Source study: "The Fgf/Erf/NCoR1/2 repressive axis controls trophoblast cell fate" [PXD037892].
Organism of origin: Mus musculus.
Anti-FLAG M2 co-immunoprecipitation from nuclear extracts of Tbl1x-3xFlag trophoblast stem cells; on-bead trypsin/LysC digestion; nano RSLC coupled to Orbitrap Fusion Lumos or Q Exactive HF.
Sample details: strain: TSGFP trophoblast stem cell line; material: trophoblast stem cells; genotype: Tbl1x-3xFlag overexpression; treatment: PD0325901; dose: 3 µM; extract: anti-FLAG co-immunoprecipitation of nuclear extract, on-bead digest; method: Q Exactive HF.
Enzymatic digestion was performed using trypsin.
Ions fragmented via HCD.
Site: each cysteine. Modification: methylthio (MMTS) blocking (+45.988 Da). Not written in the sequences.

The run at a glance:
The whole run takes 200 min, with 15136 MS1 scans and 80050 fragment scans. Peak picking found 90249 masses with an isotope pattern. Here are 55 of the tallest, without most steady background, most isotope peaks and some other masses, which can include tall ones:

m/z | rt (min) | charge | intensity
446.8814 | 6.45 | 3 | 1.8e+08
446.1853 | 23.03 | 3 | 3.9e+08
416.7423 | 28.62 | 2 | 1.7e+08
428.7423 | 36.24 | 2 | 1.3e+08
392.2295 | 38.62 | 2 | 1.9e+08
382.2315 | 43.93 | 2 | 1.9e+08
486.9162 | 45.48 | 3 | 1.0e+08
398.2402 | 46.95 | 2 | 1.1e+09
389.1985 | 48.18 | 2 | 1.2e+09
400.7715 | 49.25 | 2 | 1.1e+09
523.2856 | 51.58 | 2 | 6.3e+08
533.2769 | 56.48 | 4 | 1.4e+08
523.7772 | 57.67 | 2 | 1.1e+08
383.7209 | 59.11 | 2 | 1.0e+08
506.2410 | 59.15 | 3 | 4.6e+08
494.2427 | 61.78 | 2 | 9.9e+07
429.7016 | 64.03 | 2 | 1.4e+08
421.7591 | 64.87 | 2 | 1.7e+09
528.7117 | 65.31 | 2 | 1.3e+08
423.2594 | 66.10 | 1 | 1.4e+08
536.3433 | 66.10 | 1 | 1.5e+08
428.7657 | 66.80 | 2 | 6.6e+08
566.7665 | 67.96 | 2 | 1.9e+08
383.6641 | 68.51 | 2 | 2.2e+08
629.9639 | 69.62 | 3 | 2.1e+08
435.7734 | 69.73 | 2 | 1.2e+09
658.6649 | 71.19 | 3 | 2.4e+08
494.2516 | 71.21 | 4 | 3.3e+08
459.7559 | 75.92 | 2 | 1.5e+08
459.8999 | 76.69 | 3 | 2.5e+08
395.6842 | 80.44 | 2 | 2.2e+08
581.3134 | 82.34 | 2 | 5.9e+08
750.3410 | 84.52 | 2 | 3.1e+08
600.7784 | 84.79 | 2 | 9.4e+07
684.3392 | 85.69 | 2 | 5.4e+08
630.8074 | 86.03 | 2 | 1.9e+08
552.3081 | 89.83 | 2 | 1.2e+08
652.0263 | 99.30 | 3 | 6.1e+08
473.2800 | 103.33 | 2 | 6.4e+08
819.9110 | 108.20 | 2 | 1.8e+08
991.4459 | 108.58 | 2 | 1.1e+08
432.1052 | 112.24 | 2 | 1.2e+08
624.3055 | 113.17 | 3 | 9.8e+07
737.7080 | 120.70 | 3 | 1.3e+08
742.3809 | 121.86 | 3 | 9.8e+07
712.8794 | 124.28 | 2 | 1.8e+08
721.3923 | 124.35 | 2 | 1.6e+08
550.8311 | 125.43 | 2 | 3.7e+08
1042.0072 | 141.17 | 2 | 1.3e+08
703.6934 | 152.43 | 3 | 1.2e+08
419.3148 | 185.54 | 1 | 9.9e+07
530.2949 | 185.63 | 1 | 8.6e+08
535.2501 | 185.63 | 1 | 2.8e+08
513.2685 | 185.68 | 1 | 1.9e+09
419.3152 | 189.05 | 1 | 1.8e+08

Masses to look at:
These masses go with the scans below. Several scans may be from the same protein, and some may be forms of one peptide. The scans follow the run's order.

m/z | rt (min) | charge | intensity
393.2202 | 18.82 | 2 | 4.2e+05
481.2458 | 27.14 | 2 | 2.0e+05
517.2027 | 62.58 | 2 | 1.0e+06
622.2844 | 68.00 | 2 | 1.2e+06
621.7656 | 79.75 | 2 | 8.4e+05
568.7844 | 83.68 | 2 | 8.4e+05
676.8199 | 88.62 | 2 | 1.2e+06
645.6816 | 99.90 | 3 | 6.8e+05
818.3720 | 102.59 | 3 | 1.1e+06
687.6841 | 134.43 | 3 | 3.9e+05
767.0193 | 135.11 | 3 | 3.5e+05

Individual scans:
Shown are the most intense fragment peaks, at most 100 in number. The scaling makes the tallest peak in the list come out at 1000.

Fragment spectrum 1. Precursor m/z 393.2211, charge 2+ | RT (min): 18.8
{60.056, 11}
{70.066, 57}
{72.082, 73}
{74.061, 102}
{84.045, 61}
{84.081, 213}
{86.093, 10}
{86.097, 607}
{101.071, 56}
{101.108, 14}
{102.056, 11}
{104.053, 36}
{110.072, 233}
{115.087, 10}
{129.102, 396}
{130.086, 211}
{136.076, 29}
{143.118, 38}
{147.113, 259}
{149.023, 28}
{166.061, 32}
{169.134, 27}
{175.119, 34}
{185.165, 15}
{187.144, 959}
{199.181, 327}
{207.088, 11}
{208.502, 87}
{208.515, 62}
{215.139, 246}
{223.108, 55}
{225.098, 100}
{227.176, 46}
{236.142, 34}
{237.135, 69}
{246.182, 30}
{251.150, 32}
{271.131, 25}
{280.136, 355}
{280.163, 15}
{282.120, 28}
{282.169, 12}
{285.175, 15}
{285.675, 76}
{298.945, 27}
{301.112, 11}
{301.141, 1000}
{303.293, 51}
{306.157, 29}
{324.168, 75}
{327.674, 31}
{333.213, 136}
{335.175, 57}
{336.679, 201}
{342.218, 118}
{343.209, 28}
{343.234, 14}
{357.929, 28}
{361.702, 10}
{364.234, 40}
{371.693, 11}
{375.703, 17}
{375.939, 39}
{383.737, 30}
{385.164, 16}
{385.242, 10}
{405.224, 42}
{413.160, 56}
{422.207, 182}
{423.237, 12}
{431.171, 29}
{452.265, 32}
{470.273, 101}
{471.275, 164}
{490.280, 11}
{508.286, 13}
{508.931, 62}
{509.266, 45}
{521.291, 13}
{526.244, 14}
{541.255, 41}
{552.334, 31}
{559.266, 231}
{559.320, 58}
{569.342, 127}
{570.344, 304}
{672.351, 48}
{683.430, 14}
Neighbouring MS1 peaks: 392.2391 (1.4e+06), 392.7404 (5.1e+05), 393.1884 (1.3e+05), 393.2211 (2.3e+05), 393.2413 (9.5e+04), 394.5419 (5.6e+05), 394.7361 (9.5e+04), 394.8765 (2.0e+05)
Proposed peptide: LLHSGMK
ID confidence: 99%
Identified fragments: y1 147.11, y3 335.18, y4 422.21, y5 559.27, y5++ 280.14, y6 672.35, y6++ 336.68, b2 227.18, b3 364.23, b5 508.29, y1-H2O 129.10, y1-NH3 130.09, y5-H2O 541.26, y5-H2O++ 271.13, y6-H2O++ 327.67, b5-H2O 490.28, a2 199.18, HSG internal 282.12, HSGM internal 413.16, Imm-K-NH3 84.08, Imm-L/I 86.10, Imm-K 101.11, Imm-M 104.05, Imm-H 110.07

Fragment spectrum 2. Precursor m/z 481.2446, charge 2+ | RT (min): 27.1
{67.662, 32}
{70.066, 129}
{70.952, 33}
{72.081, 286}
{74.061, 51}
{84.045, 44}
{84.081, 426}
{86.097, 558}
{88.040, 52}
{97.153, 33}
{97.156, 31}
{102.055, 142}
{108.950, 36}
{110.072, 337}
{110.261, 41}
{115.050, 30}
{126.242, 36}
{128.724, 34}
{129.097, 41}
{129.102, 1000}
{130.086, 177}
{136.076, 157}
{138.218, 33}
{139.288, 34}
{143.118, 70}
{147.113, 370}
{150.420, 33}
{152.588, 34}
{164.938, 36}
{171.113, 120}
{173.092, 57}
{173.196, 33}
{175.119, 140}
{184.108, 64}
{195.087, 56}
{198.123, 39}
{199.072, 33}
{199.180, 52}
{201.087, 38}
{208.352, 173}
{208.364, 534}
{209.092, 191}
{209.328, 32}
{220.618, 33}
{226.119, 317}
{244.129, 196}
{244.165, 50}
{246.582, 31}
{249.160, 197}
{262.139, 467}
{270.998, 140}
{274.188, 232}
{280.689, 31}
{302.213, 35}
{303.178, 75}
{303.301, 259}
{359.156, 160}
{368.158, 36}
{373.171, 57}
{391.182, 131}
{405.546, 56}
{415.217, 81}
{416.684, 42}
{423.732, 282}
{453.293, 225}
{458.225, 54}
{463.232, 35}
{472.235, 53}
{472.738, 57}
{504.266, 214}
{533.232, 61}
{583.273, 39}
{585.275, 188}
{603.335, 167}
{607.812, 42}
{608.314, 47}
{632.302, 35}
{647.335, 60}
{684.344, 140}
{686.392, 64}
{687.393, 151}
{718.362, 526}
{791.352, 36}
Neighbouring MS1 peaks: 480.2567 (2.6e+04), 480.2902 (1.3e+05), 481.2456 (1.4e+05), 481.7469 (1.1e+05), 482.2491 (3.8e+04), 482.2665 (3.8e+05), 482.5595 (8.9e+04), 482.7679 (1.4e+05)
Proposed peptide: DKDVLEDK
ID confidence: 99%
Identified fragments: y1 147.11, y2 262.14, y3 391.18, y4 504.27, y5 603.34, y6 718.36, y7++ 423.73, b2 244.13, b3 359.16, b4 458.23, y1-H2O 129.10, y1-NH3 130.09, y3-H2O 373.17, y7-NH3++ 415.22, b2-H2O 226.12, a1 88.04, precursor-H2O++ 472.24, Imm-V 72.08, Imm-E-H2O 84.05, Imm-K-NH3 84.08, Imm-L/I 86.10, Imm-E 102.06, precursor-H2O++ isotope 472.74

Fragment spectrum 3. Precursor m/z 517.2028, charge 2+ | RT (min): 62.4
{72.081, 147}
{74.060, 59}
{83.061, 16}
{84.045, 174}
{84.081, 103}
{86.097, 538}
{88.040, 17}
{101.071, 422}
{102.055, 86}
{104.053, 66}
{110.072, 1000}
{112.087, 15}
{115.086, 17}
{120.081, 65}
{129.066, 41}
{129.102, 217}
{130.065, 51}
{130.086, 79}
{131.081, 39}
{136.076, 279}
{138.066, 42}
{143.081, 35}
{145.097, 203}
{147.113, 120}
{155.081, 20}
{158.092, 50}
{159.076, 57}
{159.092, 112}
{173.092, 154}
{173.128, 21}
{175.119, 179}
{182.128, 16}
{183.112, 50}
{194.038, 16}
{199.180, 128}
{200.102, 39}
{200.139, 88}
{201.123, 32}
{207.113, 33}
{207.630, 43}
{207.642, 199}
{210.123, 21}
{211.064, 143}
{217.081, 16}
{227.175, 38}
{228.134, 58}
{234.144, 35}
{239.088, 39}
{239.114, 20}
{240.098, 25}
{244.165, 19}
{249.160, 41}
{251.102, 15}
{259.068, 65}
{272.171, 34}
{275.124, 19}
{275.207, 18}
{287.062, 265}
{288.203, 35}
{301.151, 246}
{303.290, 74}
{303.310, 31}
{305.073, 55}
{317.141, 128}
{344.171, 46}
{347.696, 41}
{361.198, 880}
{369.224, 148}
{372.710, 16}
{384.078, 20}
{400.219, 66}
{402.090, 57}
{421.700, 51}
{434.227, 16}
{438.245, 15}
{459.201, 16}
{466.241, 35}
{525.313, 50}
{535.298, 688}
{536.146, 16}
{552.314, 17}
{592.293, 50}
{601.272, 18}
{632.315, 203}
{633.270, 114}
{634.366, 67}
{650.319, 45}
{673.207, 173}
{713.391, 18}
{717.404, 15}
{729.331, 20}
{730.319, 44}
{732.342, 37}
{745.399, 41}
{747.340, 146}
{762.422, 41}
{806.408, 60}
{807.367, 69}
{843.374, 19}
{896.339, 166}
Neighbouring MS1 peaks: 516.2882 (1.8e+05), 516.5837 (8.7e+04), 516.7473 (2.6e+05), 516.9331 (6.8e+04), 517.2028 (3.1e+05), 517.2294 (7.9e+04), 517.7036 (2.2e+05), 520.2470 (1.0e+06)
Proposed peptide: HCN(deam)GVDWR
ID confidence: 99%
Identified fragments: y1 175.12, y2 361.20, y5 632.32, y6 747.34, y7 896.34, b2 287.06, b3 402.09, b6 673.21, y1-NH3 158.09, y2-NH3 344.17, y3-NH3 459.20, y6-H2O 729.33, y6-NH3 730.32, b3-H2O 384.08, a2 259.07, Imm-V 72.08, Imm-D 88.04, Imm-H 110.07, Imm-R-NH3 112.09, Imm-W 159.09

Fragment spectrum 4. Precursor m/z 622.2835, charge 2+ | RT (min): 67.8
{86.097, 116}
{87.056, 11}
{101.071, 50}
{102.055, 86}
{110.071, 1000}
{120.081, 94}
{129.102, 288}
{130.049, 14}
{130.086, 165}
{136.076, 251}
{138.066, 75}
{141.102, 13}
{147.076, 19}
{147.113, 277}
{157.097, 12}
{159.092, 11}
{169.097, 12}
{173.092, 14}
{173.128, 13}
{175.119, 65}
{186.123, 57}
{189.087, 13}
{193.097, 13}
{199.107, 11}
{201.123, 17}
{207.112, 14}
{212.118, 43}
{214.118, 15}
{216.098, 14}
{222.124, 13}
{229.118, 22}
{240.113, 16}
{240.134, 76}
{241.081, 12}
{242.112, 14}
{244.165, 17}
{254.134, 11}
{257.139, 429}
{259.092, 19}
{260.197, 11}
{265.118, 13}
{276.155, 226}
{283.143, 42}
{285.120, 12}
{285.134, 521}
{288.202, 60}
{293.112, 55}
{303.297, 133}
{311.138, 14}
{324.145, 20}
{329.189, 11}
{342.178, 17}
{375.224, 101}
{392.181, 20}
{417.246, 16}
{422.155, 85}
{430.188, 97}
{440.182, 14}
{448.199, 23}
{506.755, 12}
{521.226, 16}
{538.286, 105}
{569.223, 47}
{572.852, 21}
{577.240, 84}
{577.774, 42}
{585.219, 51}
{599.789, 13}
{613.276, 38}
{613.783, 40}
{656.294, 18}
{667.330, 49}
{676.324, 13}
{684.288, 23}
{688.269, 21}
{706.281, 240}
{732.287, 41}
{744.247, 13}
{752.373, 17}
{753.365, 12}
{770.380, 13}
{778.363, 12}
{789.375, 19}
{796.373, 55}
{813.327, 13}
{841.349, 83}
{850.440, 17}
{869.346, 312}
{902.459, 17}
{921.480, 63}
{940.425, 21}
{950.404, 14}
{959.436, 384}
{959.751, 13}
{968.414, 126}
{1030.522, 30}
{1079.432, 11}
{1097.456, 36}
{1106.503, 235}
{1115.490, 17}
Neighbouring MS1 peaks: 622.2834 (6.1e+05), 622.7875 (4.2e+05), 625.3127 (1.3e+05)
Proposed peptide: HFYEEYVEK
ID confidence: 99%
Identified fragments: y1 147.11, y2 276.16, y3 375.22, y4 538.29, y5 667.33, y6 796.37, y7 959.44, y8 1106.50, b2 285.13, b3 448.20, b4 577.24, b5 706.28, b6 869.35, b7 968.41, b8 1097.46, y1-H2O 129.10, y1-NH3 130.09, y6-H2O 778.36, b3-H2O 430.19, b5-H2O 688.27, b7-H2O 950.40, a2 257.14, a6 841.35, a7 940.43, precursor-H2O++ 613.28, VE-CO internal 201.12, VE internal 229.12, EE-H2O internal 241.08, EE internal 259.09, YE-CO internal 265.12, FY-CO internal 283.14, YE internal 293.11, FY internal 311.14, EYV internal 392.18, YEE internal 422.16, FYE internal 440.18, EEYV internal 521.23, FYEE internal 569.22, YEEY internal 585.22, Imm-E 102.06, Imm-H 110.07, Imm-F 120.08, Imm-Y 136.08, precursor-H2O++ isotope 613.78

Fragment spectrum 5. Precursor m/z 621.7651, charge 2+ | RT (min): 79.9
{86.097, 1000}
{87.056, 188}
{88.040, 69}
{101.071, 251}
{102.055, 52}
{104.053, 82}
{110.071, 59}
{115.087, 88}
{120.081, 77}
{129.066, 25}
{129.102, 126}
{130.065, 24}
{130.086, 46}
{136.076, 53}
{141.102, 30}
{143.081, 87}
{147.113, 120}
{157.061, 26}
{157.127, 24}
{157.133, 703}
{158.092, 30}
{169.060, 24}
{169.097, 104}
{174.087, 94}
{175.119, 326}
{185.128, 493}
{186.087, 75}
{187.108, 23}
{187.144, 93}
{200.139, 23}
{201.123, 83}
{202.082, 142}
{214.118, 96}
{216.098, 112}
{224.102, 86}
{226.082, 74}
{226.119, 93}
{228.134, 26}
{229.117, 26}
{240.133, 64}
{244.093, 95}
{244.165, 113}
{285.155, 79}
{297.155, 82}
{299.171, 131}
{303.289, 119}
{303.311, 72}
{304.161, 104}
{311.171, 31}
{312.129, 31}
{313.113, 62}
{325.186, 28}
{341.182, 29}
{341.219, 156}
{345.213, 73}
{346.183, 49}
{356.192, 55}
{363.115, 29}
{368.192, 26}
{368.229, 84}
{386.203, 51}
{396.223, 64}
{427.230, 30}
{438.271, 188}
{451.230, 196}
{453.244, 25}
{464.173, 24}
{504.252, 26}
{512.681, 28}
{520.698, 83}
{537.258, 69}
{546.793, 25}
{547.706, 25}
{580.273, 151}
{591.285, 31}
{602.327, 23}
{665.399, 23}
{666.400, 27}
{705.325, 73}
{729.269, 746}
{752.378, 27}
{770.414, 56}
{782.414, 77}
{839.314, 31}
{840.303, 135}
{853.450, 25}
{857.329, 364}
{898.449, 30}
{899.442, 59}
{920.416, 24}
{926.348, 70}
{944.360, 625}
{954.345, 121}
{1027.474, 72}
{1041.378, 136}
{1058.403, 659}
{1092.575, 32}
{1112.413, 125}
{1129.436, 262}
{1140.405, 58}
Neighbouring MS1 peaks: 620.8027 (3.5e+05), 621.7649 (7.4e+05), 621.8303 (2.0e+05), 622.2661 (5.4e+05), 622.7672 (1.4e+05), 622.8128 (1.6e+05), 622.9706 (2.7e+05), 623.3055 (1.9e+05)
Proposed peptide: LANSQCEFER
ID confidence: 99%
Identified fragments: y1 175.12, y2 304.16, y3 451.23, y4 580.27, y5 729.27, y6 857.33, y7 944.36, y8 1058.40, y9 1129.44, b2 185.13, b3 299.17, b4 386.20, y1-NH3 158.09, y6-H2O 839.31, y6-NH3 840.30, y7-H2O 926.35, y7-NH3++ 464.17, y8-NH3 1041.38, y8-H2O++ 520.70, y9-NH3 1112.41, b4-H2O 368.19, a2 157.13, NS-CO internal 174.09, AN internal 186.09, NS internal 202.08, SQ internal 216.10, Imm-L/I 86.10, Imm-N 87.06, Imm-Q 101.07, Imm-E 102.06, Imm-F 120.08

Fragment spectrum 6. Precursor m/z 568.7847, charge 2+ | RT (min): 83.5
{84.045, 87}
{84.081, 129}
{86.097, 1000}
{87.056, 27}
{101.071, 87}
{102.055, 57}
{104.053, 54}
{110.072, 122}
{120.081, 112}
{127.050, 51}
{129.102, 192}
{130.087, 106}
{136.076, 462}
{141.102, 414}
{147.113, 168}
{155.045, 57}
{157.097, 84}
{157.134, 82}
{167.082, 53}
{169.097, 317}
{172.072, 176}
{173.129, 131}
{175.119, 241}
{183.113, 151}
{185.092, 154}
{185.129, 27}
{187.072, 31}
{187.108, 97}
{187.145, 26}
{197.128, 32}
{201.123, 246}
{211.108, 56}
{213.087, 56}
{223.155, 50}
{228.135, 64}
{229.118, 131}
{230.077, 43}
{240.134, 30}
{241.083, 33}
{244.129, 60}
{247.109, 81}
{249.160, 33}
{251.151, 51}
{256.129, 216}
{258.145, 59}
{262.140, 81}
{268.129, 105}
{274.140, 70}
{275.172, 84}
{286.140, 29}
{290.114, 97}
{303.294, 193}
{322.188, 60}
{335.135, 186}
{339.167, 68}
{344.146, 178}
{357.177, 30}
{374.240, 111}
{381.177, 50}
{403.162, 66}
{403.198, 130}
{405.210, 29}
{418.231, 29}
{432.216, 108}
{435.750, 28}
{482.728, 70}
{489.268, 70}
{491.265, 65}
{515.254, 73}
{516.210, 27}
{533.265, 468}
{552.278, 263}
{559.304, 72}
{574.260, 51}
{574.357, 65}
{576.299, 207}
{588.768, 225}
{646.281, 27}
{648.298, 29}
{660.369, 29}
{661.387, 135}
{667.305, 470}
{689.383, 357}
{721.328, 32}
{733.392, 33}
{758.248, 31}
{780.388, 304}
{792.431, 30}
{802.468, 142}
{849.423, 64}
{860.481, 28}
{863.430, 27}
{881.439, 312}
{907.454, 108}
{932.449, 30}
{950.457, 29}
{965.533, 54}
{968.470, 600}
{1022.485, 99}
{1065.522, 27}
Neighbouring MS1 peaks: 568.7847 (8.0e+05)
Proposed peptide: APSTLDFTER
ID confidence: 99%
Identified fragments: y1 175.12, y3 405.21, y4 552.28, y5 667.31, y6 780.39, y7 881.44, y8 968.47, y9 1065.52, y9++ 533.27, b2 169.10, b3 256.13, b4 357.18, y7-H2O 863.43, y7-H2O++ 432.22, y8-H2O 950.46, b4-H2O 339.17, a2 141.10, a3 228.14, PS-CO internal 157.10, PS-H2O internal 167.08, PS internal 185.09, LD-CO internal 201.12, LD internal 229.12, PST-H2O internal 268.13, PST internal 286.14, Imm-E-H2O 84.05, Imm-L/I 86.10, Imm-E 102.06, Imm-F 120.08

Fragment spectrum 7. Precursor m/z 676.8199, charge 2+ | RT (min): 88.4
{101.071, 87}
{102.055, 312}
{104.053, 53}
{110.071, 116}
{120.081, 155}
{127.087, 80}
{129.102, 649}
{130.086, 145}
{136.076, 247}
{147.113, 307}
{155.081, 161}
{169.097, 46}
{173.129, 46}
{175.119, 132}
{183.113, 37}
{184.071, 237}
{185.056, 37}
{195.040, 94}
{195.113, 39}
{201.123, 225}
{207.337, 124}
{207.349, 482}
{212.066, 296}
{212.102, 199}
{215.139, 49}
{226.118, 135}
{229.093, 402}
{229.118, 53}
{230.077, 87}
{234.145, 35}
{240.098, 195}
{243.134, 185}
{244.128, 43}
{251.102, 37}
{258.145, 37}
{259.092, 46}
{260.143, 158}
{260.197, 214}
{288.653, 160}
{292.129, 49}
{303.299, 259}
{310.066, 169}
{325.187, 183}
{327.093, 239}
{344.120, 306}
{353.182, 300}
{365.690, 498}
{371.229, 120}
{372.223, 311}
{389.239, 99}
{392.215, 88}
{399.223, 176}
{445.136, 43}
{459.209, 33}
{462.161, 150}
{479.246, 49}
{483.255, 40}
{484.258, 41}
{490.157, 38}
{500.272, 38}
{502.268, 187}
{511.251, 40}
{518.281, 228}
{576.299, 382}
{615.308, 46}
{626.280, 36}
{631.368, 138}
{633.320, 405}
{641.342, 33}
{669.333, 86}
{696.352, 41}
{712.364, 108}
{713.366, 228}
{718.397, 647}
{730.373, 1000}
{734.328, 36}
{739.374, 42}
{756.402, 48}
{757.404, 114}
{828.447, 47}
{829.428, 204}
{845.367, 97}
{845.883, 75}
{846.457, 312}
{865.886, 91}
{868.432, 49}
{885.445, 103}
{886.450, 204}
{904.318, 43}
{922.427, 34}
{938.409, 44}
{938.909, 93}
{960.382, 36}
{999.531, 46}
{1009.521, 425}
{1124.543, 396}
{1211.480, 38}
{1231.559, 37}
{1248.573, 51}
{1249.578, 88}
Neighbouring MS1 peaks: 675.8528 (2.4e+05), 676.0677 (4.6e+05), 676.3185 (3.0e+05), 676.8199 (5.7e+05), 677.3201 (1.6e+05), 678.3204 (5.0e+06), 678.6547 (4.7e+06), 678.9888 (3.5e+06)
Proposed peptide: NNDYQSIEELK
ID confidence: 99%
Identified fragments: y1 147.11, y2 260.20, y3 389.24, y4 518.28, y5 631.37, y6 718.40, y7 846.46, y8 1009.52, y9 1124.54, b2 229.09, b3 344.12, y1-H2O 129.10, y1-NH3 130.09, y3-H2O 371.23, y4-H2O 500.27, y7-H2O 828.45, y7-NH3 829.43, b2-NH3 212.07, b3-NH3 327.09, b4-NH3 490.16, SIEE internal 459.21, Imm-Q 101.07, Imm-E 102.06, Imm-Y 136.08

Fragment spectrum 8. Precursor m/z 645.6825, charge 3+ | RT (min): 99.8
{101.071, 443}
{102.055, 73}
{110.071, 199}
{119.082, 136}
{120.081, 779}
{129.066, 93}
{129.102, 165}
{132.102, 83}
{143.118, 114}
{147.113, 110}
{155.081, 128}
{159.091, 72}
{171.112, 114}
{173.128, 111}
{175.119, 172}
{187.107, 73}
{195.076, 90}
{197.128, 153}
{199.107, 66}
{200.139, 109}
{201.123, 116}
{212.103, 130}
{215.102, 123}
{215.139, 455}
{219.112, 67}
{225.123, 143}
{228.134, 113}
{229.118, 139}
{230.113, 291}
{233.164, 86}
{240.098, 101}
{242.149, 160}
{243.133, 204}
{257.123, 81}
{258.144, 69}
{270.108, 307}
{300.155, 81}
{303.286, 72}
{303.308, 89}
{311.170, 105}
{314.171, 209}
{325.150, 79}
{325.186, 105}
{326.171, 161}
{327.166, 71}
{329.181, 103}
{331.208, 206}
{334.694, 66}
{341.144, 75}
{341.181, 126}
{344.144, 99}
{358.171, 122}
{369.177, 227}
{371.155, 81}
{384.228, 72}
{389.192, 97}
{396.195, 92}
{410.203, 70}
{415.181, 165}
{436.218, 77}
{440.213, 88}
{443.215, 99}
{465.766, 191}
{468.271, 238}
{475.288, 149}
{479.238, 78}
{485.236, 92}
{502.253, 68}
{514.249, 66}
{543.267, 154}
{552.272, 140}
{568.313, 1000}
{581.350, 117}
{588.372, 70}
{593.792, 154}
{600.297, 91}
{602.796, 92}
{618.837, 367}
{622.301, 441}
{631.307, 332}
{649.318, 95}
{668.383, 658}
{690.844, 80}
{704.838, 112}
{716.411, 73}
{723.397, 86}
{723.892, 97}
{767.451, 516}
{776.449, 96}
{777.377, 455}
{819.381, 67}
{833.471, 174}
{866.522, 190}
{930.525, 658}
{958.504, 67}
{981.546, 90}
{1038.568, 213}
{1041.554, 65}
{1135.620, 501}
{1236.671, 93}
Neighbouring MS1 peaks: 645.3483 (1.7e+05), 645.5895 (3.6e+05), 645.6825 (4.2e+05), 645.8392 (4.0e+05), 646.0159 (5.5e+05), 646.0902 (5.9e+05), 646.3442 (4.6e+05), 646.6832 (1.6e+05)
Proposed peptide: ELTQQVTPGDVVSIHGVR
ID confidence: 99%
Identified fragments: y1 175.12, y3 331.21, y4 468.27, y5 581.35, y6 668.38, y6++ 334.69, y7 767.45, y7++ 384.23, y8 866.52, y9 981.55, y10 1038.57, y11 1135.62, y11++ 568.31, y12 1236.67, y12++ 618.84, b2 243.13, b5 600.30, y14-H2O++ 723.40, y14-NH3++ 723.89, b2-H2O 225.12, b3-H2O 326.17, a1 102.06, a2 215.14, PGD internal 270.11, QVT-H2O internal 311.17, DVV internal 314.17, QVT internal 329.18, TQQ internal 358.17, PGDV internal 369.18, TPGD internal 371.16, Imm-Q 101.07, Imm-H 110.07

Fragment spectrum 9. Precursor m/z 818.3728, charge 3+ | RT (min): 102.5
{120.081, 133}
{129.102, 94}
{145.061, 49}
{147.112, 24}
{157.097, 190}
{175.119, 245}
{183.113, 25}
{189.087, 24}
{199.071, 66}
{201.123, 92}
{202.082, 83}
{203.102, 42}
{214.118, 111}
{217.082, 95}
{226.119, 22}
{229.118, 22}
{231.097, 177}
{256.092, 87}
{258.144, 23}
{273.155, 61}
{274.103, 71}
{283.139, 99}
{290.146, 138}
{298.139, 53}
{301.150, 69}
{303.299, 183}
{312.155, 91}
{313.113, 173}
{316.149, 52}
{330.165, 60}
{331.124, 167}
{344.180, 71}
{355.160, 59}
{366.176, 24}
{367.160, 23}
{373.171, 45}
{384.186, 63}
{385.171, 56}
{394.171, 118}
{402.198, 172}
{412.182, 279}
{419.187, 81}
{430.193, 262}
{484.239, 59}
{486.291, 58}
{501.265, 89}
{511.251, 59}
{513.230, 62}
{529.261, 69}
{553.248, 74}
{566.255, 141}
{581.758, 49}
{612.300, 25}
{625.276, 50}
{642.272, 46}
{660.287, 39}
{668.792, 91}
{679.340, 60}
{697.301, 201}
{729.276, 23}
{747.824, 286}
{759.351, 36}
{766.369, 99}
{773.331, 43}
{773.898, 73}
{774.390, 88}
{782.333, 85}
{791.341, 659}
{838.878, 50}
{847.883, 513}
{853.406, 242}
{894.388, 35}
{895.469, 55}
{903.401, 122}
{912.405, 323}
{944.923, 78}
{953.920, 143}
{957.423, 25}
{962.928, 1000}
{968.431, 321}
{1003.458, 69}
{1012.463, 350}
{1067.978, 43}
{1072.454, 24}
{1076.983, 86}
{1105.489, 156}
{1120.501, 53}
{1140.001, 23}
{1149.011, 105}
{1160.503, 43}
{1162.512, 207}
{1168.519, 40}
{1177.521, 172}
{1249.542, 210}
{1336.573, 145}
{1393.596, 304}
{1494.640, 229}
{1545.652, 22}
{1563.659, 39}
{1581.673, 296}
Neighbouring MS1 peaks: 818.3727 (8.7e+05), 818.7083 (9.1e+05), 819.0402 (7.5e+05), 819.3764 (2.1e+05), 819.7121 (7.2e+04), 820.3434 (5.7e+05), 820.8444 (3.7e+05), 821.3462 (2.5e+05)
Proposed peptide: VGGSEVTELSTGSSGHDSSLFEDR
ID confidence: 99%
Identified fragments: y1 175.12, y2 290.15, y3 419.19, y4 566.26, y5 679.34, y6 766.37, y7 853.41, y8 968.43, y9 1105.49, y9++ 553.25, y10 1162.51, y10++ 581.76, y11 1249.54, y11++ 625.28, y12 1336.57, y12++ 668.79, y13 1393.60, y13++ 697.30, y14 1494.64, y14++ 747.82, y15 1581.67, y15++ 791.34, y16++ 847.88, y17++ 912.41, y18++ 962.93, y19++ 1012.46, y20++ 1076.98, y21++ 1120.50, y22++ 1149.01, y23++ 1177.52, b2 157.10, b3 214.12, b4 301.15, b5 430.19, b6 529.26, b8 759.35, b23++ 1140.00, y15-H2O 1563.66, y15-H2O++ 782.33, y16-H2O++ 838.88, y17-H2O++ 903.40, y18-H2O++ 953.92, y19-H2O++ 1003.46, y20-H2O++ 1067.98, y23-H2O++ 1168.52, b4-H2O 283.14, b5-H2O 412.18, b6-H2O 511.25, b7-H2O 612.30, a2 129.10, a4 273.16, a5 402.20, a6 501.27, GS internal 145.06, VT-H2O internal 183.11, ST internal 189.09, SE-H2O internal 199.07, VT internal 201.12, GGS internal 202.08, TE-CO internal 203.10, SE internal 217.08, EV internal 229.12, TE internal 231.10, GSE-H2O internal 256.09, GSE internal 274.10, SEV-H2O internal 298.14, EVT-H2O internal 312.16, SEV internal 316.15, EVT internal 330.17, GGSE internal 331.12, TEL internal 344.18, GSEV internal 373.17, Imm-F 120.08

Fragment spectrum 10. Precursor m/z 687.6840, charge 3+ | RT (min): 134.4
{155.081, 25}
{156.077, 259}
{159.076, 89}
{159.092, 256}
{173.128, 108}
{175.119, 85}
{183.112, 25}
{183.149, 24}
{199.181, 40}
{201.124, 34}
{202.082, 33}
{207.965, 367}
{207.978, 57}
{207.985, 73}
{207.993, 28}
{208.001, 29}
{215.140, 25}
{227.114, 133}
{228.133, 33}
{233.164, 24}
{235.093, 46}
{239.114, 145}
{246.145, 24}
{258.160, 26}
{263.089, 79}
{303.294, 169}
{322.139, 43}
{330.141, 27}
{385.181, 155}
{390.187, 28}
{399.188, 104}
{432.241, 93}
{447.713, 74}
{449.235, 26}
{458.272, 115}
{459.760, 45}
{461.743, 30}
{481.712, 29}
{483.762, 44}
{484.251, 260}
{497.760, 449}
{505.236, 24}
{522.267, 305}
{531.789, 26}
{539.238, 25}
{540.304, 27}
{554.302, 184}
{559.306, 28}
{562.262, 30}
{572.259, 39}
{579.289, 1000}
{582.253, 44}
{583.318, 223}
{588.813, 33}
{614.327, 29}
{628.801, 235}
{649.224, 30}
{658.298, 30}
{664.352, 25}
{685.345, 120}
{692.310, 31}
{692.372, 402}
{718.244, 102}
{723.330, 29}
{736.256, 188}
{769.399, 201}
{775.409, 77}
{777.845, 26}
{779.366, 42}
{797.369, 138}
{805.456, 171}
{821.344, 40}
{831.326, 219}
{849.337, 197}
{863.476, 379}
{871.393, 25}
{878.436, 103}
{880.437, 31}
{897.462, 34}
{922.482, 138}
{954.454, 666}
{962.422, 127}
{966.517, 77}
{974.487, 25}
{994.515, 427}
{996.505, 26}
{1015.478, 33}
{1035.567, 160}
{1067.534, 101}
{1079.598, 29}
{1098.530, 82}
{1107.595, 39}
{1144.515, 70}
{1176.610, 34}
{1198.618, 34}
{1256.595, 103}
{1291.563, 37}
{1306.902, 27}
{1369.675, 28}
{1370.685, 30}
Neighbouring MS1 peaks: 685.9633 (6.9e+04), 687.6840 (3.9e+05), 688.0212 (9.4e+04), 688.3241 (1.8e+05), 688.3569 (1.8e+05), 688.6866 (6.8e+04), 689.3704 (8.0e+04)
Proposed peptide: LSTRPPPNMICLLGPSYR
ID confidence: 99%
Identified fragments: y1 175.12, y4 522.27, y5 579.29, y6 692.37, y7 805.46, y8 954.45, y9 1067.53, y15++ 880.44, y17++ 974.49, b2 201.12, b4 458.27, b8 863.48, b8++ 432.24, b9 994.52, b9++ 497.76, b10 1107.60, b10++ 554.30, b11 1256.60, b11++ 628.80, b12 1369.68, b12++ 685.35, y4-NH3 505.24, y5-NH3 562.26, b2-H2O 183.11, a2 173.13, a9 966.52, a10 1079.60, GP internal 155.08, IC-CO internal 235.09, IC internal 263.09, b12 isotope 1370.69

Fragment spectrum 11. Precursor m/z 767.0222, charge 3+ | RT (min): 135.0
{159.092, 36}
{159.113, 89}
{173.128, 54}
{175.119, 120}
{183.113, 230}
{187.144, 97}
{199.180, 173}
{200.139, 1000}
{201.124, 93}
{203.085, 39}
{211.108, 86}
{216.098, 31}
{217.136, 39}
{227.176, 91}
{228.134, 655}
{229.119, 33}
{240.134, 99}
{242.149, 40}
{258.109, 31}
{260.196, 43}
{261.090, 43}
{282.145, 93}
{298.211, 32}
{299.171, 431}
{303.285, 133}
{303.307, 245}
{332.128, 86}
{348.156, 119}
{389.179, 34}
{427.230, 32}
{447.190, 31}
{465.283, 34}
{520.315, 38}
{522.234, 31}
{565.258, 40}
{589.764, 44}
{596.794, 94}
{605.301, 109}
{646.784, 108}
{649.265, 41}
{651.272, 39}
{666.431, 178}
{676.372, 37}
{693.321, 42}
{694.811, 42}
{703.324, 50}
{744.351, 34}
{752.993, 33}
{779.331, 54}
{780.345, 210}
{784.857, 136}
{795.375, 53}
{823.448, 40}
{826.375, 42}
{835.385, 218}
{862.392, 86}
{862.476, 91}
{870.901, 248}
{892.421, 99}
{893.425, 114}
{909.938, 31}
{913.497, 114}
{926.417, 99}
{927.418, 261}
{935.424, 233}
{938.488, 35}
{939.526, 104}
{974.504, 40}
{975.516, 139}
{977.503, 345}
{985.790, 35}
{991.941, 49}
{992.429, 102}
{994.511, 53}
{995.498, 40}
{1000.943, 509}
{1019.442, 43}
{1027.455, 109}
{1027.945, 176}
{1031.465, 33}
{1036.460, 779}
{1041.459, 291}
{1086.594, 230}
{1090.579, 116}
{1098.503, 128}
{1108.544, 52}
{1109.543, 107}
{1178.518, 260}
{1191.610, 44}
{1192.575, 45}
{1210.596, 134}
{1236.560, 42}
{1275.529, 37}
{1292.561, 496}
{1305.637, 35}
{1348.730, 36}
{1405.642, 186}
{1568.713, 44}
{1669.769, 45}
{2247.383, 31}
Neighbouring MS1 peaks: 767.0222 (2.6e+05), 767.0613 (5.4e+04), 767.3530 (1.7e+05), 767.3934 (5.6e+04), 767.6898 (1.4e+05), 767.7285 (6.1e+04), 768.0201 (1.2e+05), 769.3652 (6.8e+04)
Proposed peptide: NLAMEATYINHNFSQQCLR
ID confidence: 99%
Identified fragments: y1 175.12, y4 565.26, y5 693.32, y6 780.35, y7 927.42, y8 1041.46, y9 1178.52, y9++ 589.76, y10 1292.56, y10++ 646.78, y11 1405.64, y11++ 703.32, y12 1568.71, y12++ 784.86, y13 1669.77, y13++ 835.39, y14++ 870.90, y15++ 935.42, y16++ 1000.94, y17++ 1036.46, b2 228.13, b3 299.17, y10-NH3 1275.53, y11-NH3++ 694.81, y13-H2O++ 826.38, y14-NH3++ 862.39, y15-H2O++ 926.42, y16-H2O++ 991.94, y16-NH3++ 992.43, y17-H2O++ 1027.46, y17-NH3++ 1027.95, b2-NH3 211.11, b3-NH3 282.15, a2 200.14, AM internal 203.09, SQ internal 216.10, ME internal 261.09, AME internal 332.13
Looks chimeric with: IITHPNFNGNTLDNDIM(ox)LIK/3 at m/z 767.06, with b2 227.18, y2 260.20, b4 465.28, y4 520.32, b7 823.45, y8 977.50, b9 994.51, y9 1090.58

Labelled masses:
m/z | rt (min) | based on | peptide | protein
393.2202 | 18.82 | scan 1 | LLHSGMK | Brd7
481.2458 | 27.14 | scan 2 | DKDVLEDK | Brd7
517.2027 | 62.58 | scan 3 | HCN(deam)GVDWR | Eif3d
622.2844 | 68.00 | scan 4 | HFYEEYVEK | Brd7
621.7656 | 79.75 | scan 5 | LANSQCEFER | Brd7
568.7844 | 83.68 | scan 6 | APSTLDFTER | Synj1
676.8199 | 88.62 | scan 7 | NNDYQSIEELK | Brd7
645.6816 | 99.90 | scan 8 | ELTQQVTPGDVVSIHGVR | Brd7
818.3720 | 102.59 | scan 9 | VGGSEVTELSTGSSGHDSSLFEDR | Brd7
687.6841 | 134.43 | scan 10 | LSTRPPPNMICLLGPSYR | Brd7
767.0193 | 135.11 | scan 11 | NLAMEATYINHNFSQQCLR | Eif3d

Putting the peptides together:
- Scans 1, 2, 4, 5, 7, 8, 9 and 10: 8 peptides of Bromodomain-containing protein 7 (Brd7, O88665). These scans cover residues 13-21, 29-52, 187-197, 224-230, 298-305, 333-342, 564-581 and 595-612 of its 651 residues.
- Scans 3 and 11: 2 peptides of Eukaryotic translation initiation factor 3 subunit D (Eif3d, O70194). These scans cover residues 311-329 and 403-410 of its 548 residues.